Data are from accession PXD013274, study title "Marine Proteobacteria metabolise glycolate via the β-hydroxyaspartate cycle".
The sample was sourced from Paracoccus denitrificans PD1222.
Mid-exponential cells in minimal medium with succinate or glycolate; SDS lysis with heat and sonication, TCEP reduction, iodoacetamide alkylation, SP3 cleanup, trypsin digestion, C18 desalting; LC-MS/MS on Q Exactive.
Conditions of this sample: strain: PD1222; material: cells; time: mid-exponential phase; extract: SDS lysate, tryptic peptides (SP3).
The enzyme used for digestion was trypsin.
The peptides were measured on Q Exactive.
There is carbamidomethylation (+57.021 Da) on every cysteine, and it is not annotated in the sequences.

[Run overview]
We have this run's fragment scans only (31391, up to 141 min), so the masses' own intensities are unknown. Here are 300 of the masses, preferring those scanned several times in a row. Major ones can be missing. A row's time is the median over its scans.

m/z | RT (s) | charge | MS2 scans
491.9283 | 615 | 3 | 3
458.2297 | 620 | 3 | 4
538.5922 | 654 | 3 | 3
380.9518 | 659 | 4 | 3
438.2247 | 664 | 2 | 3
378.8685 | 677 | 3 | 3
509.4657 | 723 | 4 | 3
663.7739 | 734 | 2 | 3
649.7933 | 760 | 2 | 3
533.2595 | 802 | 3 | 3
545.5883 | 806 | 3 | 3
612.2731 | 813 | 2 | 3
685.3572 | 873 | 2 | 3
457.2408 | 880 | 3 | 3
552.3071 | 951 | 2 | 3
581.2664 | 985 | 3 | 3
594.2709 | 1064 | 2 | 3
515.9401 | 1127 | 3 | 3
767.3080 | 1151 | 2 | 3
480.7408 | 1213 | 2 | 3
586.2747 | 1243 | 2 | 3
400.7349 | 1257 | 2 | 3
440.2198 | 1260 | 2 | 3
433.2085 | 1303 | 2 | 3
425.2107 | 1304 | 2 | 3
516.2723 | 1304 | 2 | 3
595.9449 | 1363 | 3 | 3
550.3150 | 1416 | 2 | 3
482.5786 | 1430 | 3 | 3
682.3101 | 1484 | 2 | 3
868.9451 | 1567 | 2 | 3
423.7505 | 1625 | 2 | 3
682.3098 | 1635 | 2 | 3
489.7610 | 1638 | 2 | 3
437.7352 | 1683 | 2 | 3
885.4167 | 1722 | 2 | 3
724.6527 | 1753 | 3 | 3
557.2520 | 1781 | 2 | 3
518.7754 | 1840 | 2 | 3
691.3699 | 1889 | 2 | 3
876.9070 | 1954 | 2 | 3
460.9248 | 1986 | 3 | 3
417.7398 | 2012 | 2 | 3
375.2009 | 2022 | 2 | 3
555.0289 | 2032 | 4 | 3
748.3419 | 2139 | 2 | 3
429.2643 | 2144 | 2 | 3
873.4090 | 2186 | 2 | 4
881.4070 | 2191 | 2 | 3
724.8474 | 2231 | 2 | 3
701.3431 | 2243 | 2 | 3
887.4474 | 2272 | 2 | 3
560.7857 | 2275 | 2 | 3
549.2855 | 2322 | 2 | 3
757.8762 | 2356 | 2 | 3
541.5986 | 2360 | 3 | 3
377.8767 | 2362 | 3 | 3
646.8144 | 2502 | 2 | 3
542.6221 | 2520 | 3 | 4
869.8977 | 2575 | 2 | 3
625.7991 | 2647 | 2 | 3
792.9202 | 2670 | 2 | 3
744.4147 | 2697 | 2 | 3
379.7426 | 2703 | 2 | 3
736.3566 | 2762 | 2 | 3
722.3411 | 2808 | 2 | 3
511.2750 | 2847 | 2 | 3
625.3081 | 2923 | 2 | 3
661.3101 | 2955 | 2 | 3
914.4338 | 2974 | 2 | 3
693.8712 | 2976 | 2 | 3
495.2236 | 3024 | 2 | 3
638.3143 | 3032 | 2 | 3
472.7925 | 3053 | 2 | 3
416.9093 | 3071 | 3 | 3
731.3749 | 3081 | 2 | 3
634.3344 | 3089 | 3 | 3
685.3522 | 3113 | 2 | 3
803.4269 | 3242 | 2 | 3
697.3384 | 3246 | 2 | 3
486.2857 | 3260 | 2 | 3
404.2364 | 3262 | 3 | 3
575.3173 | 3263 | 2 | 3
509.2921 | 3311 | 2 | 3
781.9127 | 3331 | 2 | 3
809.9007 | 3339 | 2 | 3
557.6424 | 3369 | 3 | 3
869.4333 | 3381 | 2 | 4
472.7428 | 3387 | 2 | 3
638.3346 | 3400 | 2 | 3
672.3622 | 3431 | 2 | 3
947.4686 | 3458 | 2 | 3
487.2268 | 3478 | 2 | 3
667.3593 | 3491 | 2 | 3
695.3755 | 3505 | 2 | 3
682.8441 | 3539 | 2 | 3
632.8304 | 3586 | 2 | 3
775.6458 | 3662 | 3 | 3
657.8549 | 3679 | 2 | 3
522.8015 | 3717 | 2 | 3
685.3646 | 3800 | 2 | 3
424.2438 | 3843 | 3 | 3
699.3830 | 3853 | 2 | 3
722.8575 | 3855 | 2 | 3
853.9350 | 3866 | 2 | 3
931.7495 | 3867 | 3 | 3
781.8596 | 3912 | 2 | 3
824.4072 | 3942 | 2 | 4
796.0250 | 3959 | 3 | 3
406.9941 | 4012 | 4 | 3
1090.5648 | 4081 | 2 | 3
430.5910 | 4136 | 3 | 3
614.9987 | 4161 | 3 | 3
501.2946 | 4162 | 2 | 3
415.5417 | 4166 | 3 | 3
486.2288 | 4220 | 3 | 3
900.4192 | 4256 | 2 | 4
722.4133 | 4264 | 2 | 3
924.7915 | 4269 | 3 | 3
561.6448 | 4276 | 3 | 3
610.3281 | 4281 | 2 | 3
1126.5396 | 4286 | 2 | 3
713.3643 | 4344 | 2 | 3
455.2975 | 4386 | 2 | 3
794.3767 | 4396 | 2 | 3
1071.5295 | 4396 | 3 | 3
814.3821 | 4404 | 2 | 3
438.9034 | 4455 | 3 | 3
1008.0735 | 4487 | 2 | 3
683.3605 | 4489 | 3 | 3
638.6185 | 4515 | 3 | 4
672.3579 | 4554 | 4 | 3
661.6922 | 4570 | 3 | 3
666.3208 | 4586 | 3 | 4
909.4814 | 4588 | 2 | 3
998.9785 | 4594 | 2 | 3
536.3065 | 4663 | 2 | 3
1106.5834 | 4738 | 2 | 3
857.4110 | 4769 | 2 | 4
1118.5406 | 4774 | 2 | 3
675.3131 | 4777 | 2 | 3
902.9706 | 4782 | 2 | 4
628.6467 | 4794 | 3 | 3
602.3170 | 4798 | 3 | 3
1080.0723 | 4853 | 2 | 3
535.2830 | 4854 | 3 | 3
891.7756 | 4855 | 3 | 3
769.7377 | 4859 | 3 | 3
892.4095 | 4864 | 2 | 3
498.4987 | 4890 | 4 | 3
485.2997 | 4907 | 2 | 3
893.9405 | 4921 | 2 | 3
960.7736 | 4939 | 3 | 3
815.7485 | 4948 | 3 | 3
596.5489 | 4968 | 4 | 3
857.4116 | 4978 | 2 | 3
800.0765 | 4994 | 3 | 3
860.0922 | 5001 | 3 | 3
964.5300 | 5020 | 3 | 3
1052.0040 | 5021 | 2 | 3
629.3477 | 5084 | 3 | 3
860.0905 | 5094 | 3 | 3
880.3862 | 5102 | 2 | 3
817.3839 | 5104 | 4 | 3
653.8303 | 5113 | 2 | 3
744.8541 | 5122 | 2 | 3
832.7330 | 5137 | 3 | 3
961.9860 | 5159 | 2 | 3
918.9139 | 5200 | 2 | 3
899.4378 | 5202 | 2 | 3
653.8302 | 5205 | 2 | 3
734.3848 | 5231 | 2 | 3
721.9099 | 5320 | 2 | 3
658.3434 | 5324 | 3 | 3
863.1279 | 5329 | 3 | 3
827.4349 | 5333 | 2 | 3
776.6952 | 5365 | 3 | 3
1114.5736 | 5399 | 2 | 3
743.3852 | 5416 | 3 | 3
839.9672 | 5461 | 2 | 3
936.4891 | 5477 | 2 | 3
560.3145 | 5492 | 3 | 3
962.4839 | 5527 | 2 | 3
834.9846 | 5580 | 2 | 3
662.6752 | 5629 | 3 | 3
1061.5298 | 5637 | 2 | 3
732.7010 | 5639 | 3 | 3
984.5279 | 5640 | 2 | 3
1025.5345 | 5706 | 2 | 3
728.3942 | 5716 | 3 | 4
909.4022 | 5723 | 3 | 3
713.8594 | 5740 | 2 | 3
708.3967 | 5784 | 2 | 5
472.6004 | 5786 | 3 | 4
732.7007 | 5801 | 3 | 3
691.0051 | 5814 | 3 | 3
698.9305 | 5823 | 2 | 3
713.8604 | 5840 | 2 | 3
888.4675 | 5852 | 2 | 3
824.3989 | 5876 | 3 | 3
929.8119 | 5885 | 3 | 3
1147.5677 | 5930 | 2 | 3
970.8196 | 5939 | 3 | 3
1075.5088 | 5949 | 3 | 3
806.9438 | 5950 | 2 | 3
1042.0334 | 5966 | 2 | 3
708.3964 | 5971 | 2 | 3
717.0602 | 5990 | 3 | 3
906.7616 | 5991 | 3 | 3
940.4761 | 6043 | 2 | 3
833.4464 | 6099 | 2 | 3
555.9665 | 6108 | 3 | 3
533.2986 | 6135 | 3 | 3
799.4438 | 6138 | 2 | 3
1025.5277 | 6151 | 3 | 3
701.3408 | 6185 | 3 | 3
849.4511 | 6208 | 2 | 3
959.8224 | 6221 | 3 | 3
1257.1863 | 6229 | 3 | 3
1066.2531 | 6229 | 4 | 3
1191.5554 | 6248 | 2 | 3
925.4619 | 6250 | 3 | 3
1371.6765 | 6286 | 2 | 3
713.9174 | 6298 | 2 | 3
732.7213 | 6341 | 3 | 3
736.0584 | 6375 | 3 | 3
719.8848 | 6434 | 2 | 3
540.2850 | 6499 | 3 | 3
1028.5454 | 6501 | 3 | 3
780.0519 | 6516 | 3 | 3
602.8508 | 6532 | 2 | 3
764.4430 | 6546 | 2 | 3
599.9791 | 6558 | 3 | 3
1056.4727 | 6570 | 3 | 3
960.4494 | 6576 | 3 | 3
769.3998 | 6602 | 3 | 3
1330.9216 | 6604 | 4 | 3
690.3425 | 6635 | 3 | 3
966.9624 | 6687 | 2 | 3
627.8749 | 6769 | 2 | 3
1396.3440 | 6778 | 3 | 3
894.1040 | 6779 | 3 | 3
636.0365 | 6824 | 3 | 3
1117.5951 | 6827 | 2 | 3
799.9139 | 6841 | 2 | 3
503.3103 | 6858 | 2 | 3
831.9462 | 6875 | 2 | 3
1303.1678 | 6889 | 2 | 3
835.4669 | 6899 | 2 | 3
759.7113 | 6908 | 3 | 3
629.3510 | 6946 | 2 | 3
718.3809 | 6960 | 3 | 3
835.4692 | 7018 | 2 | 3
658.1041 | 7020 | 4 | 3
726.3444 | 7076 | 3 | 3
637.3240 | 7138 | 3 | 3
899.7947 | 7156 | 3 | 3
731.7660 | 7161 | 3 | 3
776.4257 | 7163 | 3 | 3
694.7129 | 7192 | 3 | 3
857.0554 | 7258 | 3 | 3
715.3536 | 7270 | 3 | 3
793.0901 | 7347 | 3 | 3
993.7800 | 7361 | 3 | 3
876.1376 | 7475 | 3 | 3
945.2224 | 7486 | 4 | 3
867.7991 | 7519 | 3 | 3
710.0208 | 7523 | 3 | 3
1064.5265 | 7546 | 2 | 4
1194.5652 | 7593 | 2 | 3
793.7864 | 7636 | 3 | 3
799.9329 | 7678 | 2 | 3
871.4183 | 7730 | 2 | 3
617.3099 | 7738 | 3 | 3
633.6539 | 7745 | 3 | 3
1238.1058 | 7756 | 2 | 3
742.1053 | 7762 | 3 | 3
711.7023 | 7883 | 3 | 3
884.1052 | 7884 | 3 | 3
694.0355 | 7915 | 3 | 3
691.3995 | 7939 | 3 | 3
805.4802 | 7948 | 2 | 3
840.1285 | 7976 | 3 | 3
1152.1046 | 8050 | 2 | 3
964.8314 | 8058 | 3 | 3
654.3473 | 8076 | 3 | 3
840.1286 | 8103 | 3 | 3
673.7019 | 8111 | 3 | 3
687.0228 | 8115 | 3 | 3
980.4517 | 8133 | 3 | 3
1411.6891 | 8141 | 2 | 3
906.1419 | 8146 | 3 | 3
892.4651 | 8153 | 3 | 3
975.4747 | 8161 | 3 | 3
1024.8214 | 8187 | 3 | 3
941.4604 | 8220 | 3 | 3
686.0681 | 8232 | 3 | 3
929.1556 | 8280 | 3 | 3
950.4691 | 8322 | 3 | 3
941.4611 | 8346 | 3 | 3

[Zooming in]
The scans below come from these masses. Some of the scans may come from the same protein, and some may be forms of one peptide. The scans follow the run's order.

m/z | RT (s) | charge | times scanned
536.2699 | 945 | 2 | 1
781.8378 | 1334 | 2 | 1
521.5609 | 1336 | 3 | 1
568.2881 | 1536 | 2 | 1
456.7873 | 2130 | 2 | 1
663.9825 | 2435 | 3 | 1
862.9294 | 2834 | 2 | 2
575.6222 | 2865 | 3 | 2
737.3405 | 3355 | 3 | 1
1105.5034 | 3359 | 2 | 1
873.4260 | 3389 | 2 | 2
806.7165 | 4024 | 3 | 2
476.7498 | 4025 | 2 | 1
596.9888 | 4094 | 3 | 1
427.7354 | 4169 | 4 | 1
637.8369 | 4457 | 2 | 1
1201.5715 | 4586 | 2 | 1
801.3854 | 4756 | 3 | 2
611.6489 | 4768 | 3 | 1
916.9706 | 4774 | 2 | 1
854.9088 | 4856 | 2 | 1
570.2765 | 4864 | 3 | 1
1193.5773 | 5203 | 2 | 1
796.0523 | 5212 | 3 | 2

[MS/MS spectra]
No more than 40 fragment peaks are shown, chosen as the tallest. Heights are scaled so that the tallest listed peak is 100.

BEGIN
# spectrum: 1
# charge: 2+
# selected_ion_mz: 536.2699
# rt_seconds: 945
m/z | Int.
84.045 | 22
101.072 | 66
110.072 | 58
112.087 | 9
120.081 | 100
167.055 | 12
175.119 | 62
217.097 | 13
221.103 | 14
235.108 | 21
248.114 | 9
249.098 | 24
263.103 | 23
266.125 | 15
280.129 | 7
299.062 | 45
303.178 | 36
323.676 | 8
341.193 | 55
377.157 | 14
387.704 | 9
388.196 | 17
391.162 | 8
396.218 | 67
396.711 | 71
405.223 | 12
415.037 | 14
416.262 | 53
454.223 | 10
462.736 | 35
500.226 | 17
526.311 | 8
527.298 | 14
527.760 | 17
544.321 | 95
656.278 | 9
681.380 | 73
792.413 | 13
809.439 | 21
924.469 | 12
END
ID: FDQHQLQR
Match probability: 0.99
Protein: Cytochrome c1 (petC, P13627)
Fragment annotation:
Q-NH3 immonium: 84.045
Q immonium: 101.072
H immonium: 110.072
R-NH3 immonium: 112.087
F immonium: 120.081
y(1): 175.119
a(2): 235.108
b(2): 263.103
int QH: 266.125
y(2): 303.178
y(5)++: 341.193
b(3): 391.162
y(6)-NH3++: 396.711
y(6)++: 405.223
y(3): 416.262
y(7)-NH3++: 454.223
y(7)++: 462.736
y(4)-H2O: 526.311
y(4)-NH3: 527.298
precursor-NH3++: 527.760
y(4): 544.321
b(5): 656.278
y(5): 681.380
y(6)-NH3: 792.413
y(6): 809.439
y(7): 924.469

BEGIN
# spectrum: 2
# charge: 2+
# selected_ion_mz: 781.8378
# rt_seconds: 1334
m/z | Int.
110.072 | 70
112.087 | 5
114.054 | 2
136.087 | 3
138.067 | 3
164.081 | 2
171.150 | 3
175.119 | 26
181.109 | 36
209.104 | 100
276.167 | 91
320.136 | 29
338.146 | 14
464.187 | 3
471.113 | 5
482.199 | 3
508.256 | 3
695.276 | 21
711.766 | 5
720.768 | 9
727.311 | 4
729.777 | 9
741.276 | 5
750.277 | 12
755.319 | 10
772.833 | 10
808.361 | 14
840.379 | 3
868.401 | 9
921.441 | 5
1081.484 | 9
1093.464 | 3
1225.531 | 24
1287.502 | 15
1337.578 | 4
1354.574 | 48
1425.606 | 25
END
ID: HAEGSCLISCGDTR
Match probability: 0.99
Protein: Ribonuclease PH (rph, A1AXY3)
Fragment annotation:
H immonium: 110.072
R-NH3 immonium: 112.087
y(1): 175.119
a(2): 181.109
b(2): 209.104
y(2): 276.167
b(3)-H2O: 320.136
b(3): 338.146
b(5)-H2O: 464.187
b(5): 482.199
y(6): 695.276
b(7): 755.319
precursor-H2O++: 772.833
y(7): 808.361
b(8): 868.401
y(8): 921.441
y(9): 1081.484
y(11): 1225.531
b(12): 1287.502
y(12): 1354.574
y(13): 1425.606

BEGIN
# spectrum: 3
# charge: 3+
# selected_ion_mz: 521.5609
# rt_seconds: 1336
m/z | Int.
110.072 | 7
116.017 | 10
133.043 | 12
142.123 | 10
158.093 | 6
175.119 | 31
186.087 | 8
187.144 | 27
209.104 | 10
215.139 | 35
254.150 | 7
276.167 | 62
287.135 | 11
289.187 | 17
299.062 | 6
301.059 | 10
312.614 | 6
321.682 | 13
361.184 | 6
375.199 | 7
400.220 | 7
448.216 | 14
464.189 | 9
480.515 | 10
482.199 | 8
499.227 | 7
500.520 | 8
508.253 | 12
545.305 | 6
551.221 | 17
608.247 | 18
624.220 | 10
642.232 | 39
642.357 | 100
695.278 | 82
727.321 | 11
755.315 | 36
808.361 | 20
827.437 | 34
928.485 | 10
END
Same neutral mass as scan 2, at another charge and at about the same time. The peaks in common include that scan's b(2), b(5), b(7), y(1), y(2), y(6) and y(7).
ID: HAEGSCLISCGDTR
Match probability: 0.99
Protein: Ribonuclease PH (rph, A1AXY3)
Fragment annotation:
H immonium: 110.072
C(cam) immonium: 133.043
y(1)-NH3: 158.093
y(1): 175.119
b(2): 209.104
y(2): 276.167
b(6)-H2O++: 312.614
y(4): 448.216
b(5)-H2O: 464.189
b(5): 482.199
y(5): 608.247
b(6)-H2O: 624.220
b(6): 642.232
y(6): 695.278
a(7): 727.321
b(7): 755.315
y(7): 808.361

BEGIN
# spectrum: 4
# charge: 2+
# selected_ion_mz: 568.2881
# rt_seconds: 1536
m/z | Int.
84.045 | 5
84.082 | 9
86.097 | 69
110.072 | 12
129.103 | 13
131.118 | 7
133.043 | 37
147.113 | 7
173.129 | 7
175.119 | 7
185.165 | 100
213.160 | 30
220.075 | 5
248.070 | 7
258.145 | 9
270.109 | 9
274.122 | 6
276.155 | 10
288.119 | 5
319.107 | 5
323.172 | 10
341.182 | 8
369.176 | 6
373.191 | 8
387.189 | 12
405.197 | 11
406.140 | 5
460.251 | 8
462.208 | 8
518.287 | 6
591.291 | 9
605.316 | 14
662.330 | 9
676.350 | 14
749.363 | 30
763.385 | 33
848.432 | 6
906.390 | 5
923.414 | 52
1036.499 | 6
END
ID: VLCSASIEEK
Match probability: 0.99
Protein: Ribonuclease PH (rph, A1AXY3)
Fragment annotation:
E-H2O immonium: 84.045
K-NH3 immonium: 84.082
L/I immonium: 86.097
y(1)-H2O: 129.103
C(cam) immonium: 133.043
y(1): 147.113
a(2): 185.165
b(2): 213.160
int CS-CO: 220.075
int CS: 248.070
y(2)-H2O: 258.145
int LC: 274.122
y(2): 276.155
int CSA: 319.107
b(3): 373.191
y(3)-H2O: 387.189
y(3): 405.197
int CSAS: 406.140
y(8)++: 462.208
y(4): 518.287
y(5): 605.316
y(6): 676.350
y(7): 763.385
y(8)-NH3: 906.390
y(8): 923.414
y(9): 1036.499
Looks chimeric with: EGTVSAMGVER (2+, m/z 568.27): y(1) 175.119, b(3) 288.119, y(4) 460.251, y(5) 591.291, y(6) 662.330, y(7) 749.363, y(8) 848.432

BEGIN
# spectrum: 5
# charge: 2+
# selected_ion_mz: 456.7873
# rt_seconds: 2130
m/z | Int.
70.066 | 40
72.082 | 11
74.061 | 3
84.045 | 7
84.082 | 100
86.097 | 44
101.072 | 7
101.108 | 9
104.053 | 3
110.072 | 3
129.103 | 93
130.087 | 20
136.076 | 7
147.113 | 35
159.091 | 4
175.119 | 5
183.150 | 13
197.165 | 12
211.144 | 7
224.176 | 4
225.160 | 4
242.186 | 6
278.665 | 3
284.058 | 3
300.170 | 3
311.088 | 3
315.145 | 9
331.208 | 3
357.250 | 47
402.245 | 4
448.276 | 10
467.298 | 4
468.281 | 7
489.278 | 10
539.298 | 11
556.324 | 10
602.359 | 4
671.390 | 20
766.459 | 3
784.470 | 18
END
ID: KLWQPIK
Match probability: 0.99
Protein: Cytochrome c1 (petC, P13627)
Fragment annotation:
P immonium: 70.066
Q-NH3 immonium: 84.045
K-NH3 immonium: 84.082
L/I immonium: 86.097
Q immonium: 101.072
a(1): 101.108
y(1)-H2O: 129.103
y(1)-NH3: 130.087
y(1): 147.113
W immonium: 159.091
int PI-CO: 183.150
int PI: 211.144
b(2)-H2O: 224.176
b(2)-NH3: 225.160
b(2): 242.186
b(4)++: 278.665
int LW: 300.170
int WQ: 315.145
y(3): 357.250
precursor-NH3++: 448.276
y(4)-H2O: 467.298
y(4)-NH3: 468.281
b(4)-NH3: 539.298
b(4): 556.324
y(5): 671.390
b(6): 766.459
y(6): 784.470

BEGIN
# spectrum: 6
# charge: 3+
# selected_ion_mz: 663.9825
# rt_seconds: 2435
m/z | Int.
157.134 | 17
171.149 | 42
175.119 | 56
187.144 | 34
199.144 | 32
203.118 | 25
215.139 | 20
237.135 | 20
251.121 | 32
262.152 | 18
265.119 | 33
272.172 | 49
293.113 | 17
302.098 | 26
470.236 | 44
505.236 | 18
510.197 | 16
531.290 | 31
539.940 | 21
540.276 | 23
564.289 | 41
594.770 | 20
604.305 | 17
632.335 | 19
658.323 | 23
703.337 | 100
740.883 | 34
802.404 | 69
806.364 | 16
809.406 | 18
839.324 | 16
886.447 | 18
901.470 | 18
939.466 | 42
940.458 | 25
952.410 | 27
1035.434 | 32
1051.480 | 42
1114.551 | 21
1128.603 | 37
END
ID: DDAAHGGGGTLVHVGDLQDR
Match probability: 0.99
Protein: Metallophosphoesterase (Pden_0815, A1B083)
Fragment annotation:
y(1): 175.119
int TL-CO: 187.144
int TL: 215.139
int VH: 237.135
b(3): 302.098
y(8)++: 470.236
b(5): 510.197
y(4): 531.290
b(13)++: 594.770
y(6): 703.337
y(15)++: 740.883
y(7): 802.404
y(16)++: 809.406
b(10): 839.324
y(8): 939.466
b(11): 952.410
b(12): 1051.480

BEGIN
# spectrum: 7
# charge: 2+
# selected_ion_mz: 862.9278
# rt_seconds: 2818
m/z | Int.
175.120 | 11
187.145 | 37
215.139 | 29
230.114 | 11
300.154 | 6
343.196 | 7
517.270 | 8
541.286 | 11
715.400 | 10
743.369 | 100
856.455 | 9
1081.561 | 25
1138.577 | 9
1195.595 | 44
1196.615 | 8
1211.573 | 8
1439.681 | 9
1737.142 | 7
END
ID: TLADEGGPQLPEDQVR
Match probability: 0.99
Protein: Cytochrome c1 (petC, P13627)
Fragment annotation:
y(1): 175.120
a(2): 187.145
b(2): 215.139
int LAD: 300.154
y(4): 517.270
y(9)++: 541.286
y(6): 743.369
y(7): 856.455
y(9): 1081.561
y(10): 1138.577
y(11): 1195.595
y(13): 1439.681

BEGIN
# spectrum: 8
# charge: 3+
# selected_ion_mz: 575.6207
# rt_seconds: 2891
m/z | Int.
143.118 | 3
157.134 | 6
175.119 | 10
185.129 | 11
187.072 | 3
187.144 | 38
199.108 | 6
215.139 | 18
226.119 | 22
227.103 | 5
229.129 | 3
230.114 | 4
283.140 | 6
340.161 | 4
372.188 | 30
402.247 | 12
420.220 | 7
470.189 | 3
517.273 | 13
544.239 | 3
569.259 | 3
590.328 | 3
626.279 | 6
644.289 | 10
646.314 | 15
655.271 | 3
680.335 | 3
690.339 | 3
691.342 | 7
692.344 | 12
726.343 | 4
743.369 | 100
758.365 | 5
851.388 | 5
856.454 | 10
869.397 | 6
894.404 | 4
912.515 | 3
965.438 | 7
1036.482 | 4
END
Same neutral mass as scan 7, at another charge. Shared peaks include that scan's b(2), y(1), y(4), y(6) and y(7).
ID: TLADEGGPQLPEDQVR
Match probability: 0.99
Protein: Cytochrome c1 (petC, P13627)
Fragment annotation:
int LA-CO: 157.134
y(1): 175.119
int LA: 185.129
int AD: 187.072
a(2): 187.144
int PE-CO: 199.108
b(2): 215.139
int PQ: 226.119
int PE: 227.103
int GPQ: 283.140
int GGPQ: 340.161
y(6)++: 372.188
y(3): 402.247
y(7)-NH3++: 420.220
int PEDQ: 470.189
y(4): 517.273
b(6)-H2O: 569.259
b(7)-H2O: 626.279
b(7): 644.289
y(5): 646.314
y(6)-NH3: 726.343
y(6): 743.369
b(9)-H2O: 851.388
y(7): 856.454
b(9): 869.397

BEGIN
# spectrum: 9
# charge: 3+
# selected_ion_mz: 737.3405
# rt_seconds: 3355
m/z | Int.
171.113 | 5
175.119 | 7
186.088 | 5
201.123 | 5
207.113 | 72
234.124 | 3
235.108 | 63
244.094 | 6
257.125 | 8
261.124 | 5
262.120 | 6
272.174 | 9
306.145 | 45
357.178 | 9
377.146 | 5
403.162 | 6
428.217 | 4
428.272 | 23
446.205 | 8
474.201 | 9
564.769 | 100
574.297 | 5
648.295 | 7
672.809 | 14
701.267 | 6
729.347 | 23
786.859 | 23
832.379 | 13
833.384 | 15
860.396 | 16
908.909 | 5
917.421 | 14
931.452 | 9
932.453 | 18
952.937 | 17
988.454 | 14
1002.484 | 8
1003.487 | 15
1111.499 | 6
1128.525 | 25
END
ID: AYAANFDITDPETEEDRPR
Match probability: 0.99
Protein: Cytochrome c1 (petC, P13627)
Fragment annotation:
y(1): 175.119
int AN: 186.088
a(2): 207.113
int NF-CO: 234.124
b(2): 235.108
int AAN: 257.125
int NF: 262.120
y(2): 272.174
b(3): 306.145
int NFD: 377.146
y(3): 428.272
b(5)-NH3: 474.201
y(9)++: 564.769
y(11)++: 672.809
int PETEED: 701.267
y(12)++: 729.347
y(13)++: 786.859
y(14)++: 860.396
y(15)-NH3++: 908.909
y(15)++: 917.421
y(16)++: 952.937
y(17)++: 988.454
y(9)-NH3: 1111.499
y(9): 1128.525
Looks chimeric with: LGADLAVEEGAEAAR (2+, m/z 736.37): b(2) 171.113, b(4) 357.178, y(6) 574.297, y(8) 832.379, y(9) 931.452, y(10) 1002.484

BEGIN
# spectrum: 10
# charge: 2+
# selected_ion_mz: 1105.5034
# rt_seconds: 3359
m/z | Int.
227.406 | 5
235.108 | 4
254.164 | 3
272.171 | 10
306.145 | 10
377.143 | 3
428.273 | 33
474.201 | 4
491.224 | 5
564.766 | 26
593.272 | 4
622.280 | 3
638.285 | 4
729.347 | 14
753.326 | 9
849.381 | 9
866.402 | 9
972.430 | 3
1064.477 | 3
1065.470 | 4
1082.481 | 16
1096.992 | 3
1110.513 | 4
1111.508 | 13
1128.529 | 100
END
Same neutral mass as scan 9, in a different charge state and at about the same time. Recurring here: scan 9's b(2), b(3), y(2), y(3), y(9), y(9)++ and y(12)++.
ID: AYAANFDITDPETEEDRPR
Match probability: 0.99
Protein: Cytochrome c1 (petC, P13627)
Fragment annotation:
b(2): 235.108
y(2): 272.171
b(3): 306.145
int NFD: 377.143
y(3): 428.273
b(5)-NH3: 474.201
b(5): 491.224
y(9)++: 564.766
y(10)++: 622.280
b(6): 638.285
y(12)++: 729.347
b(7): 753.326
b(8)-NH3: 849.381
b(8): 866.402
b(10)-H2O: 1064.477
b(10): 1082.481
precursor-NH3++: 1096.992
y(9)-H2O: 1110.513
y(9)-NH3: 1111.508
y(9): 1128.529

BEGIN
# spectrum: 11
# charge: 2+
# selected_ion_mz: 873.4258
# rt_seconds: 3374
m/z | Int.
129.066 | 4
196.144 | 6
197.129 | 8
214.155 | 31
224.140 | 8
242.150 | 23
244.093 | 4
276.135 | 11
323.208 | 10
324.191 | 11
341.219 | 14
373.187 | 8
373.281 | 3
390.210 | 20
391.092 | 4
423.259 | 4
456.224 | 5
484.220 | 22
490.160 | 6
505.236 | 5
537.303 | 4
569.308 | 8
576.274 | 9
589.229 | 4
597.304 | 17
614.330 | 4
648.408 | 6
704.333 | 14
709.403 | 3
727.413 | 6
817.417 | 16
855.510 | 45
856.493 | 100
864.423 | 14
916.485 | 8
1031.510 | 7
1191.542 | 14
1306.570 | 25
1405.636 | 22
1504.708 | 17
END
ID: QIVVDCDVIQADGGTR
Match probability: 0.99
Protein: Ribonuclease PH (rph, A1AXY3)
Fragment annotation:
a(2): 214.155
b(2)-H2O: 224.140
b(2): 242.150
int ADG: 244.093
b(3)-H2O: 323.208
b(3)-NH3: 324.191
b(3): 341.219
y(4)-NH3: 373.187
y(4): 390.210
int DCD: 391.092
b(4)-NH3: 423.259
int VDCD: 490.160
y(5): 505.236
b(5)-H2O: 537.303
y(6): 576.274
y(7): 704.333
y(8): 817.417
precursor-H2O++: 864.423
y(9): 916.485
y(10): 1031.510
y(11): 1191.542
y(12): 1306.570
y(13): 1405.636
y(14): 1504.708

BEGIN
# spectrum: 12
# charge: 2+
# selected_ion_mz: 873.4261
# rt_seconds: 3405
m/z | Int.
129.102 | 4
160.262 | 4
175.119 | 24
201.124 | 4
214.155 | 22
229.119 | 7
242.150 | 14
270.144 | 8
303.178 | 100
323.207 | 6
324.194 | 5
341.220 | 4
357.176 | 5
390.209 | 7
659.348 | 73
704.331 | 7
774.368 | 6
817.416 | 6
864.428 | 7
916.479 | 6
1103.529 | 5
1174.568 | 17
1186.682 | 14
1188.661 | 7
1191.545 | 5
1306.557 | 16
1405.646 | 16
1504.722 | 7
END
The same precursor as scan 11. Shared peaks include that scan's y(4), y(7), y(8), y(9), y(11), y(12), y(13) and y(14).
ID: QIVVDCDVIQADGGTR
Match probability: 0.99
Protein: Ribonuclease PH (rph, A1AXY3)
Fragment annotation:
y(1): 175.119
a(2): 214.155
b(2): 242.150
b(3)-H2O: 323.207
b(3)-NH3: 324.194
b(3): 341.220
y(4): 390.209
y(7): 704.331
y(8): 817.416
precursor-H2O++: 864.428
y(9): 916.479
y(11): 1191.545
y(12): 1306.557
y(13): 1405.646
y(14): 1504.722

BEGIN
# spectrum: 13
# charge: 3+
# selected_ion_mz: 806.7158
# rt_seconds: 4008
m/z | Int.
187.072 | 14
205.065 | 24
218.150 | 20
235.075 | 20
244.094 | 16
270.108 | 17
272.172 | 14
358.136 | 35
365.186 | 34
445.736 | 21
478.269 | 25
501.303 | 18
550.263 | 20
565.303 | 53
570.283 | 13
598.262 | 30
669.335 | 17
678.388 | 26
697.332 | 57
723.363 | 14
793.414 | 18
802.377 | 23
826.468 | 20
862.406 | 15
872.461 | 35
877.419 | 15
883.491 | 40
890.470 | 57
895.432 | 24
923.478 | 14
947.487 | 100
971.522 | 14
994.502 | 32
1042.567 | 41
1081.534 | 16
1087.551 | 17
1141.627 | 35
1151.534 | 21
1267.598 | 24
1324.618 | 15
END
ID: VPTDHFPTVSGEGM[Oxidation]GPDLSLM[Oxidation]AK
Match probability: 0.99
Protein: Cytochrome c1 (petC, P13627)
Fragment annotation:
int GE: 187.072
int GM[Oxidation]: 205.065
y(2): 218.150
int GEG: 244.094
int GPD: 270.108
y(3): 365.186
y(8)++: 445.736
y(4): 478.269
y(5)-CH4SO: 501.303
b(5): 550.263
y(5): 565.303
int PTDHF: 598.262
a(6): 669.335
y(6): 678.388
b(6): 697.332
y(7): 793.414
y(8)-CH4SO: 826.468
y(8)-H2O: 872.461
b(8)-H2O: 877.419
y(9)-CH4SO: 883.491
y(8): 890.470
b(8): 895.432
y(9): 947.487
b(9): 994.502
b(10): 1081.534
y(11)-CH4SO: 1087.551
b(12): 1267.598
b(13): 1324.618

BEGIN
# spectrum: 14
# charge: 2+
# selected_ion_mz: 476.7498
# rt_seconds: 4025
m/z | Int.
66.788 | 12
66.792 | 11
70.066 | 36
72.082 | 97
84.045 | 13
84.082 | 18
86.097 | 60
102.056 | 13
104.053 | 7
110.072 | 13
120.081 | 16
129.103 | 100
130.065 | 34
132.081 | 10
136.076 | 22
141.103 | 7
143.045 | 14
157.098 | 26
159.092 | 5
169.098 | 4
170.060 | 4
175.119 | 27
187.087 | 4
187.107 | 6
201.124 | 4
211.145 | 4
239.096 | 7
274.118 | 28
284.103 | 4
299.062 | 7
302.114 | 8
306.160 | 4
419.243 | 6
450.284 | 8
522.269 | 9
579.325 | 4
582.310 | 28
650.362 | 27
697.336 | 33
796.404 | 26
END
ID: GVVDYLMR
Match probability: 0.99
Protein: Metallophosphoesterase (Pden_0815, A1B083)
Fragment annotation:
V immonium: 72.082
L/I immonium: 86.097
M immonium: 104.053
a(2): 129.103
Y immonium: 136.076
b(2): 157.098
y(1): 175.119
y(2): 306.160
y(3): 419.243
y(4): 582.310
y(5): 697.336
y(6): 796.404

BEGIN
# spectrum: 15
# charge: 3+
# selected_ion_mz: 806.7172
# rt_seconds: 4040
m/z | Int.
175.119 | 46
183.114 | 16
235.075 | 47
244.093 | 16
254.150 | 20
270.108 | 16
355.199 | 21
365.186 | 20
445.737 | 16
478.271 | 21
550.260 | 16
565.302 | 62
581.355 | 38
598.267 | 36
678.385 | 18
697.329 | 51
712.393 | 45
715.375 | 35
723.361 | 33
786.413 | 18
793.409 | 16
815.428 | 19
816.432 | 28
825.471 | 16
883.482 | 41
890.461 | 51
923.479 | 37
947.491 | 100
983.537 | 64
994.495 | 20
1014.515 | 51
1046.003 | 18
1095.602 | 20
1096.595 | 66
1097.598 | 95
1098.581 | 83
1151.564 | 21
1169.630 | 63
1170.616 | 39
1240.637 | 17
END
The same precursor as scan 13. The peaks in common include scan 13's y(3), y(4), y(5), y(6), y(7), y(8), y(8)++ and y(9).
ID: VPTDHFPTVSGEGM[Oxidation]GPDLSLM[Oxidation]AK
Match probability: 0.99
Protein: Cytochrome c1 (petC, P13627)
Fragment annotation:
int GEG: 244.093
int GPD: 270.108
y(3): 365.186
y(8)++: 445.737
y(4): 478.271
b(5): 550.260
y(5): 565.302
y(6): 678.385
b(6): 697.329
y(7): 793.409
y(8): 890.461
y(9): 947.491
b(9): 994.495
y(11): 1151.564

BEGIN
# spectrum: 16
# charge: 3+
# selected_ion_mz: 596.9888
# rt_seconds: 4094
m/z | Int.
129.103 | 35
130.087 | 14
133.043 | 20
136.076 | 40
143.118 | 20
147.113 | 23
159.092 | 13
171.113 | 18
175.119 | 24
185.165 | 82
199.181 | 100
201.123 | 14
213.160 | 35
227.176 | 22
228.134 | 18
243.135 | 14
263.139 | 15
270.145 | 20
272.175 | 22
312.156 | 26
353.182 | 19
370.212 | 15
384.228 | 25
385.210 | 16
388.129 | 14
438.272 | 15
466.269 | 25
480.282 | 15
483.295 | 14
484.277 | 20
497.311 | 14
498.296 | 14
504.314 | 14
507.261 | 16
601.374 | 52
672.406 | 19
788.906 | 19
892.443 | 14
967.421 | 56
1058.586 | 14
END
Compared with scan 4, the neutral mass is about 653.38 Da heavier. Shared peaks include scan 4's b(2) and y(1). Shifted by that mass, divided by the ion's charge: scan 4's y(3) to 1058.586 (y(9) here), y(8)++ to 788.906 (y(14)++ here).
ID: VLCSASIEEKAPPFLK
Match probability: 0.90
Protein: Ribonuclease PH (rph, A1AXY3)
Fragment annotation:
y(1)-H2O: 129.103
y(1)-NH3: 130.087
C(cam) immonium: 133.043
y(1): 147.113
a(2): 185.165
b(2): 213.160
y(4): 504.314
y(5): 601.374
y(6): 672.406
y(14)++: 788.906
y(9): 1058.586

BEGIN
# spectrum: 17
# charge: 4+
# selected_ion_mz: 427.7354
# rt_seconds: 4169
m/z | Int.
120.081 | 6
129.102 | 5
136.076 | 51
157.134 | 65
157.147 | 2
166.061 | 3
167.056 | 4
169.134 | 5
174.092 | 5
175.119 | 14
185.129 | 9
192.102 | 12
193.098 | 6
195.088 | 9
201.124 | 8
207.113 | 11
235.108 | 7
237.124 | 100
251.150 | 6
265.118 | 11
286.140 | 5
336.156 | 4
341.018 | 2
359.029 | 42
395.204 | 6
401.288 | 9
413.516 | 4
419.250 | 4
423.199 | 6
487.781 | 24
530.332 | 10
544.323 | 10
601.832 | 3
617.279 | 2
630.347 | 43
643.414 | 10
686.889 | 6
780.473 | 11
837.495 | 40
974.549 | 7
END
ID: TYAIGDIHGHLELLR
Match probability: 0.99
Protein: Metallophosphoesterase (Pden_0815, A1B083)
Fragment annotation:
Y immonium: 136.076
int AI-CO: 157.134
y(1): 175.119
int AI: 185.129
int HG: 195.088
int YA-CO: 207.113
int YA: 235.108
a(2): 237.124
int IH: 251.150
b(2): 265.118
int IGD: 286.140
b(3): 336.156
y(3): 401.288
y(7)++: 419.250
int GDIH: 423.199
y(8)++: 487.781
y(4): 530.332
y(9)++: 544.323
y(10)++: 601.832
y(11)++: 630.347
y(5): 643.414
y(12)++: 686.889
y(6): 780.473
y(7): 837.495
y(8): 974.549

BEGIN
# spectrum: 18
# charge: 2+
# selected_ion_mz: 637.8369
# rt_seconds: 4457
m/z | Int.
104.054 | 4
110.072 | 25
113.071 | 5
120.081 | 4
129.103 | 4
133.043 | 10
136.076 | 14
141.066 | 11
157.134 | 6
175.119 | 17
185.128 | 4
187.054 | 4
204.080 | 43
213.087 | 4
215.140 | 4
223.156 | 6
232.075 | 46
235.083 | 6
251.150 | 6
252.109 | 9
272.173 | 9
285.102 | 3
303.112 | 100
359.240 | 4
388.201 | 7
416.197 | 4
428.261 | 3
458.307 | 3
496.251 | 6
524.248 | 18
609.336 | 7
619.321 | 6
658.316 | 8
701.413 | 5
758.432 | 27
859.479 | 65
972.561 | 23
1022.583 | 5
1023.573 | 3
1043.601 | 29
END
ID: CAAITGGWVALR
Match probability: 0.99
Protein: Ribonuclease PH (rph, A1AXY3)
Fragment annotation:
a(1): 133.043
int AI-CO: 157.134
y(1): 175.119
int AI: 185.128
a(2): 204.080
int IT: 215.140
b(2): 232.075
b(3)-H2O: 285.102
b(3): 303.112
y(3): 359.240
a(4): 388.201
b(4): 416.197
y(4): 458.307
y(6): 701.413
y(7): 758.432
y(8): 859.479
y(9): 972.561
y(10): 1043.601

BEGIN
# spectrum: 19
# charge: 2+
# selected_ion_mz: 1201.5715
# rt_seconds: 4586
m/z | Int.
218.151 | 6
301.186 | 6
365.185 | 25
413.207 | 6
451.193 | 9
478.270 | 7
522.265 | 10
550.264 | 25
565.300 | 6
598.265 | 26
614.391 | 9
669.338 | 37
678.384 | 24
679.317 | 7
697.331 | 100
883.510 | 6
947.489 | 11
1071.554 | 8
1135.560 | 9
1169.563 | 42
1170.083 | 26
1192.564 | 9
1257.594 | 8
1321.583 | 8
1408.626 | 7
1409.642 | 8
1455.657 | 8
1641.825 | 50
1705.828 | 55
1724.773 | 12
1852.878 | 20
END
Against scan 13, this peptide measures about 16.00 Da lighter. Recurring here: that scan's b(5), b(6), y(2), y(3), y(4), y(5), y(6) and y(9).
ID: VPTDHFPTVSGEGMGPDLSLM[Oxidation]AK
Match probability: 0.99
Protein: Cytochrome c1 (petC, P13627)
Fragment annotation:
y(2): 218.151
y(3)-CH4SO: 301.186
y(3): 365.185
b(4): 413.207
int PTDH: 451.193
y(4): 478.270
a(5): 522.265
b(5): 550.264
y(5): 565.300
int PTDHF: 598.265
y(6)-CH4SO: 614.391
a(6): 669.338
y(6): 678.384
b(6)-H2O: 679.317
b(6): 697.331
y(9): 947.489
y(11)-CH4SO: 1071.554
y(11): 1135.560
precursor-H2O++: 1192.564
y(14): 1408.626
y(14) isotope: 1409.642
b(14): 1455.657
y(17)-CH4SO: 1641.825
y(17): 1705.828
b(17): 1724.773
y(18): 1852.878

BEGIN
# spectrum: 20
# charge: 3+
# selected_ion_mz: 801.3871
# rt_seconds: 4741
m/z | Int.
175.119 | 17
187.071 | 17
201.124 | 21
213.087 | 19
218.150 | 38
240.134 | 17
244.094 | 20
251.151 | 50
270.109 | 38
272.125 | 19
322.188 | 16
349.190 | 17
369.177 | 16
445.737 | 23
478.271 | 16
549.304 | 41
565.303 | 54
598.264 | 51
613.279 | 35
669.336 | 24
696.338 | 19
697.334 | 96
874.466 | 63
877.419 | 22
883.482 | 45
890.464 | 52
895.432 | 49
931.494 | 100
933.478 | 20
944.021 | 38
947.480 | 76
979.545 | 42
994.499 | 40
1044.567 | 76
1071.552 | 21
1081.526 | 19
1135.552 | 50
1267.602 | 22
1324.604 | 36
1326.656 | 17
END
The same neutral mass as scan 19, in a different charge state, but 3 min later. The peaks in common include that scan's b(6), y(2), y(4), y(5), y(9) and y(11).
ID: VPTDHFPTVSGEGMGPDLSLM[Oxidation]AK
Match probability: 0.90
Also possible: VPTDHFPTVSGEGM[Oxidation]GPDLSLMAK (prob. 0.05)
Protein: Cytochrome c1 (petC, P13627)
Fragment annotation for the leading candidate:
int GE: 187.071
y(2)-NH3: 201.124
int PD: 213.087
y(2): 218.150
int GEG: 244.094
int GPD: 270.109
y(8)++: 445.737
y(4): 478.271
y(5): 565.303
int PTDHF: 598.264
a(6): 669.336
b(6): 697.334
b(8)-H2O: 877.419
y(8): 890.464
b(8): 895.432
y(9): 947.480
b(9): 994.499
y(11)-CH4SO: 1071.552
b(10): 1081.526
y(11): 1135.552
b(12): 1267.602
b(13): 1324.604

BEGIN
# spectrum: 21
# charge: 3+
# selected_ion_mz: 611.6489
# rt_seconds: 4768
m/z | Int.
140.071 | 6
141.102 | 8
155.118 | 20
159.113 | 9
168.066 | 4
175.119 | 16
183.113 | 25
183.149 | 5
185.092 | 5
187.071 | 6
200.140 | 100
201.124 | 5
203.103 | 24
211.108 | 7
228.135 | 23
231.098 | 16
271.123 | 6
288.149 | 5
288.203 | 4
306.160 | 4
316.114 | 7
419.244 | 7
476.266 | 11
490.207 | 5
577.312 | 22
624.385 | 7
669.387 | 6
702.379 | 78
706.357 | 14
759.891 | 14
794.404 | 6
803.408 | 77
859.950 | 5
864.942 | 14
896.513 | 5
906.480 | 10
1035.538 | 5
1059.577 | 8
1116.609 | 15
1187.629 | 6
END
ID: NLSDMRPISIETGIMR
Match probability: 0.99
Protein: Ribonuclease PH (rph, A1AXY3)
Fragment annotation:
y(1): 175.119
int LS-H2O: 183.113
a(2): 200.140
int LS: 201.124
b(2)-NH3: 211.108
b(2): 228.135
y(2)-H2O: 288.149
y(2): 306.160
y(3): 419.244
y(4): 476.266
int SDMR: 490.207
y(5): 577.312
y(12)++: 702.379
y(6): 706.357
y(13)++: 759.891
y(14)-H2O++: 794.404
y(14)++: 803.408
y(15)++: 859.950
y(8): 906.480
y(10): 1116.609
Looks chimeric with: TEADEVQYNLHIMLR (3+, m/z 611.31): b(2) 231.098, y(2) 288.203, y(5) 669.387, y(7) 896.513, y(8) 1059.577, y(9) 1187.629

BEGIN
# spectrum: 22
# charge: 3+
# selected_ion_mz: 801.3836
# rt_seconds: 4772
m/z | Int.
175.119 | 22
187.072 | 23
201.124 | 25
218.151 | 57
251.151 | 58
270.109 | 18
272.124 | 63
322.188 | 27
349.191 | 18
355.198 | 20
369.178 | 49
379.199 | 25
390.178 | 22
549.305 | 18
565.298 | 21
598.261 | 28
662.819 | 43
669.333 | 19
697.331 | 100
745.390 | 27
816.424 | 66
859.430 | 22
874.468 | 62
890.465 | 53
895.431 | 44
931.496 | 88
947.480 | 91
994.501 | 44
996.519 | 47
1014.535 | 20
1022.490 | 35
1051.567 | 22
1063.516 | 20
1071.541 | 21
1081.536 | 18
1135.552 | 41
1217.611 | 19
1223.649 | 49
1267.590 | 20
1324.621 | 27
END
The same neutral mass as scan 19, at another charge, but 3 min later. A modification may sit on another residue here, which would move the fragments between the two sites. Shared peaks include that scan's b(6), y(2) and y(11).
ID: VPTDHFPTVSGEGM[Oxidation]GPDLSLMAK
Match probability: 0.90
Also possible: VPTDHFPTVSGEGMGPDLSLM[Oxidation]AK (prob. 0.10)
Protein: Cytochrome c1 (petC, P13627)
Fragment annotation for the leading candidate:
int GE: 187.072
y(2)-NH3: 201.124
y(2): 218.151
int GPD: 270.109
y(3): 349.191
y(5): 549.305
int PTDHF: 598.261
b(13)++: 662.819
a(6): 669.333
b(6): 697.331
y(8): 874.468
b(8): 895.431
y(9): 931.496
b(9): 994.501
y(10)-CH4SO: 1014.535
b(10)-H2O: 1063.516
b(10): 1081.536
y(11): 1135.552
b(12): 1267.590
b(13): 1324.621

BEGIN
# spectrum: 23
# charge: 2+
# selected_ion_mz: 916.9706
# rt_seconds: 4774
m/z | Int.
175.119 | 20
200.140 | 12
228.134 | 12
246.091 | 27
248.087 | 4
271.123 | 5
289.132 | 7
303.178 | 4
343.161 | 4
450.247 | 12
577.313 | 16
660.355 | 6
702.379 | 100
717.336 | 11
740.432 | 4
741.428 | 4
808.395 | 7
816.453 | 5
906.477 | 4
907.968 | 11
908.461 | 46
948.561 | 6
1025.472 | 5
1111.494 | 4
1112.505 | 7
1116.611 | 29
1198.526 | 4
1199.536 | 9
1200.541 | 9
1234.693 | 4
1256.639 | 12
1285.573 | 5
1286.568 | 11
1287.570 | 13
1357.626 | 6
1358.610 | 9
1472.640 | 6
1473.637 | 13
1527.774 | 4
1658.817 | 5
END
Same neutral mass as scan 21, at another charge and at about the same time. Recurring here: that scan's b(2), y(1), y(5), y(8), y(10) and y(12)++.
ID: NLSDMRPISIETGIMR
Match probability: 0.90
Protein: Ribonuclease PH (rph, A1AXY3)
Fragment annotation:
y(1): 175.119
a(2): 200.140
b(2): 228.134
y(2)-NH3: 289.132
y(5): 577.313
y(12)++: 702.379
b(6): 717.336
y(8): 906.477
precursor-H2O++: 907.968
precursor-NH3++: 908.461
y(10): 1116.611
b(11): 1256.639
b(14): 1527.774
b(15): 1658.817
Looks chimeric with: MNIDASSSTDSGVDFGAR (2+, m/z 915.40): b(2) 246.091, y(3) 303.178, y(4) 450.247, y(8) 808.395, y(13) 1285.573

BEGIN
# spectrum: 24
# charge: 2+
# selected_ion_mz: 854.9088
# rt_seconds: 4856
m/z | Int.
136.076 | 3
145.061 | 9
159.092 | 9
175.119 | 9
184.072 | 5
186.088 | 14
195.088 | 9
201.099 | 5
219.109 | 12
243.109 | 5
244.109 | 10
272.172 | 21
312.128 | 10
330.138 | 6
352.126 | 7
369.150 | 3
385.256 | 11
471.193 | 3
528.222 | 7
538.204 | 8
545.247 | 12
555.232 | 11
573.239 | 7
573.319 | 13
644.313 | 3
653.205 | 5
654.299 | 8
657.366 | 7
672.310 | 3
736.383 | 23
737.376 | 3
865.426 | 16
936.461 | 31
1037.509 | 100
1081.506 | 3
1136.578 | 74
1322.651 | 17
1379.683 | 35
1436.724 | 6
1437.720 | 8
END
ID: GSGQGWVTAEYGMLPR
Match probability: 0.99
Protein: Ribonuclease PH (rph, A1AXY3)
Fragment annotation:
Y immonium: 136.076
b(2): 145.061
W immonium: 159.092
y(1): 175.119
b(3)-H2O: 184.072
int GQ: 186.088
int GQG: 243.109
int GW: 244.109
y(2): 272.172
b(4)-H2O: 312.128
b(4): 330.138
b(5)-H2O: 369.150
y(3): 385.256
a(6): 545.247
b(6)-H2O: 555.232
b(6): 573.239
y(5): 573.319
a(7): 644.313
b(7)-H2O: 654.299
b(7): 672.310
y(6): 736.383
y(7): 865.426
y(8): 936.461
y(9): 1037.509
y(10): 1136.578
y(11): 1322.651
y(12): 1379.683

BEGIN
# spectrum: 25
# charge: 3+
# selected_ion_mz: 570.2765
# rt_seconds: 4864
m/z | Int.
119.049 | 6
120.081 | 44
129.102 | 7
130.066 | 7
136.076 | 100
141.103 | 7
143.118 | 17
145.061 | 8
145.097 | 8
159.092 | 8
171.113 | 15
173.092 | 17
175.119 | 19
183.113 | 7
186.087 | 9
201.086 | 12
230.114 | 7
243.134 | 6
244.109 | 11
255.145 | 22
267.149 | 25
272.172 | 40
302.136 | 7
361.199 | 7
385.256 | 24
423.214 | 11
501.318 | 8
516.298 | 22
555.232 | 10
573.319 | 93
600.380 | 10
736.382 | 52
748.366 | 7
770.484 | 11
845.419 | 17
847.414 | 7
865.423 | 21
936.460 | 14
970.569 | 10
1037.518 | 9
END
The same neutral mass as scan 24, in a different charge state and at about the same time. The peaks in common include that scan's y(1), y(2), y(3), y(5), y(6), y(7), y(8) and y(9).
ID: GSGQGWVTAEYGMLPR
Match probability: 0.99
Protein: Ribonuclease PH (rph, A1AXY3)
Fragment annotation:
Y immonium: 136.076
b(2): 145.061
int TA-CO: 145.097
W immonium: 159.092
int TA: 173.092
y(1): 175.119
int GQ: 186.087
int AE: 201.086
int GW: 244.109
y(2)-NH3: 255.145
y(2): 272.172
int TAE: 302.136
y(3): 385.256
y(4): 516.298
b(6)-H2O: 555.232
y(5): 573.319
y(6): 736.382
y(7)-H2O: 847.414
y(7): 865.423
y(8): 936.460
y(9): 1037.518
Looks chimeric with: VAAEGLVGVAVR (2+, m/z 570.84): b(2) 171.113, y(5) 501.318, y(6) 600.380, y(8) 770.484, y(10) 970.569

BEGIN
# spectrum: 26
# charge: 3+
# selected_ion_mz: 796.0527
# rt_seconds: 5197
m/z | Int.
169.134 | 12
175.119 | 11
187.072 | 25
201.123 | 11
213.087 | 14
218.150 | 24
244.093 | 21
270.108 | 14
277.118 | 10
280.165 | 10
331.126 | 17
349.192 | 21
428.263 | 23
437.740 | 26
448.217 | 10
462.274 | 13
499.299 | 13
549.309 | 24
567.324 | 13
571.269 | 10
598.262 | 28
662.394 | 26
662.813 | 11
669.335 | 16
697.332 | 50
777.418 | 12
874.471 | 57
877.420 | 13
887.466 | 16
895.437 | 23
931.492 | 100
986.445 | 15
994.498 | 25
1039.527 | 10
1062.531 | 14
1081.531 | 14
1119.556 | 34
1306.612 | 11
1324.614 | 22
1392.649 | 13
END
Against scan 19, the neutral mass is about 15.99 Da lighter. Recurring here: scan 19's b(6) and y(2). Moved by the same mass: that scan's y(3) to 349.192, y(4) to 462.274, y(5) to 549.309, y(6) to 662.394, y(9) to 931.492.
ID: VPTDHFPTVSGEGMGPDLSLMAK
Match probability: 0.99
Protein: Cytochrome c1 (petC, P13627)
Fragment annotation:
a(2): 169.134
int GE: 187.072
y(2)-NH3: 201.123
int PD: 213.087
y(2): 218.150
int GEG: 244.093
int GPD: 270.108
b(3)-H2O: 280.165
int SGEG: 331.126
y(3): 349.192
y(8)++: 437.740
b(8)++: 448.217
y(4): 462.274
y(5): 549.309
int PTVSGE: 571.269
int PTDHF: 598.262
y(6): 662.394
b(13)++: 662.813
a(6): 669.335
b(6): 697.332
y(7): 777.418
y(8): 874.471
b(8)-H2O: 877.420
b(8): 895.437
y(9): 931.492
b(9): 994.498
y(10): 1062.531
b(10): 1081.531
y(11): 1119.556
b(13)-H2O: 1306.612
b(13): 1324.614
y(14): 1392.649

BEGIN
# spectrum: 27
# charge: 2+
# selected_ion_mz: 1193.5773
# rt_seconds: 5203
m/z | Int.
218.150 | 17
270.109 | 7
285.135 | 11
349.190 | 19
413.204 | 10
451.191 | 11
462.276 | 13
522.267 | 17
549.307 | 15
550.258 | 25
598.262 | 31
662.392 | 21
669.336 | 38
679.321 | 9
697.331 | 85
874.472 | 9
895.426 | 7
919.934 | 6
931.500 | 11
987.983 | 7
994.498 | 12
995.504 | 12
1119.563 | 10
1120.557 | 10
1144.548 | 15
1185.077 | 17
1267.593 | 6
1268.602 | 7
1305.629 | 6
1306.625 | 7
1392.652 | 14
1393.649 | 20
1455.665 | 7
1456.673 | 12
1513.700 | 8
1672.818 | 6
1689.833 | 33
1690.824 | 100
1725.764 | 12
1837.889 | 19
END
Same neutral mass as scan 26, at another charge and at about the same time. Recurring here: scan 26's y(3), y(4), y(5), y(6), y(8), y(9), y(11) and y(14).
ID: VPTDHFPTVSGEGMGPDLSLMAK
Match probability: 0.99
Protein: Cytochrome c1 (petC, P13627)
Fragment annotation:
y(2): 218.150
int GPD: 270.109
int HF: 285.135
y(3): 349.190
b(4): 413.204
int PTDH: 451.191
y(4): 462.276
a(5): 522.267
y(5): 549.307
b(5): 550.258
int PTDHF: 598.262
y(6): 662.392
a(6): 669.336
b(6)-H2O: 679.321
b(6): 697.331
y(8): 874.472
b(8): 895.426
y(9): 931.500
b(9): 994.498
b(9) isotope: 995.504
y(11): 1119.563
b(11)-H2O: 1120.557
precursor-NH3++: 1185.077
b(12): 1267.593
b(12) isotope: 1268.602
y(13): 1305.629
b(13)-H2O: 1306.625
y(14): 1392.652
y(14) isotope: 1393.649
b(14): 1455.665
b(14) isotope: 1456.673
y(17)-NH3: 1672.818
y(17): 1689.833

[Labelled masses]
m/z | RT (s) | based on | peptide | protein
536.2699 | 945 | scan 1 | FDQHQLQR | petC
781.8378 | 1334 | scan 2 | HAEGSCLISCGDTR | rph
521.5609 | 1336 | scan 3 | HAEGSCLISCGDTR | rph
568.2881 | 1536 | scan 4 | VLCSASIEEK | rph
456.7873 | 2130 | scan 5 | KLWQPIK | petC
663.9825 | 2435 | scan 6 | DDAAHGGGGTLVHVGDLQDR | Metallophosphoesterase (A1B083)
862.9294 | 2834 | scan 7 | TLADEGGPQLPEDQVR | petC
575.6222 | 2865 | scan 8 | TLADEGGPQLPEDQVR | petC
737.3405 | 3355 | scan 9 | AYAANFDITDPETEEDRPR | petC
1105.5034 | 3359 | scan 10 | AYAANFDITDPETEEDRPR | petC
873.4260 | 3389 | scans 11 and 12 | QIVVDCDVIQADGGTR | rph
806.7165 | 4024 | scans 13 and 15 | VPTDHFPTVSGEGM[Oxidation]GPDLSLM[Oxidation]AK | petC
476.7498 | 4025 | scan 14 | GVVDYLMR | Metallophosphoesterase (A1B083)
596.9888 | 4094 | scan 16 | VLCSASIEEKAPPFLK | rph
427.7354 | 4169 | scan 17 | TYAIGDIHGHLELLR | Metallophosphoesterase (A1B083)
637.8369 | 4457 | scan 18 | CAAITGGWVALR | rph
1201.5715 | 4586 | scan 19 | VPTDHFPTVSGEGMGPDLSLM[Oxidation]AK | petC
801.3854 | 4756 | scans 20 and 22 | VPTDHFPTVSGEGMGPDLSLM[Oxidation]AK (site uncertain) | petC
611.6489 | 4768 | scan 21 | NLSDMRPISIETGIMR | rph
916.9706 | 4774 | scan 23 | NLSDMRPISIETGIMR | rph
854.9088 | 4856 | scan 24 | GSGQGWVTAEYGMLPR | rph
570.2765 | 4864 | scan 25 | GSGQGWVTAEYGMLPR | rph
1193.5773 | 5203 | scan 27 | VPTDHFPTVSGEGMGPDLSLMAK | petC
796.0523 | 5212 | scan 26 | VPTDHFPTVSGEGMGPDLSLMAK | petC

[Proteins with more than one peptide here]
- Scans 1, 5, 7, 8, 9, 10, 13, 15, 19, 20, 22, 26 and 27: 5 peptides of Cytochrome c1 (petC, P13627). These scans cover residues 229-236, 258-315 and 438-444 of its 450 residues.
- Scans 2, 3, 4, 11, 12, 16, 18, 21, 23, 24 and 25: 7 peptides of Ribonuclease PH (rph, A1AXY3). These scans cover residues 8-69 and 112-139 of its 241 residues.
- Scans 6, 14 and 17: 3 peptides of Metallophosphoesterase (Pden_0815, A1B083). These scans cover residues 3-17, 26-45 and 51-58 of its 242 residues.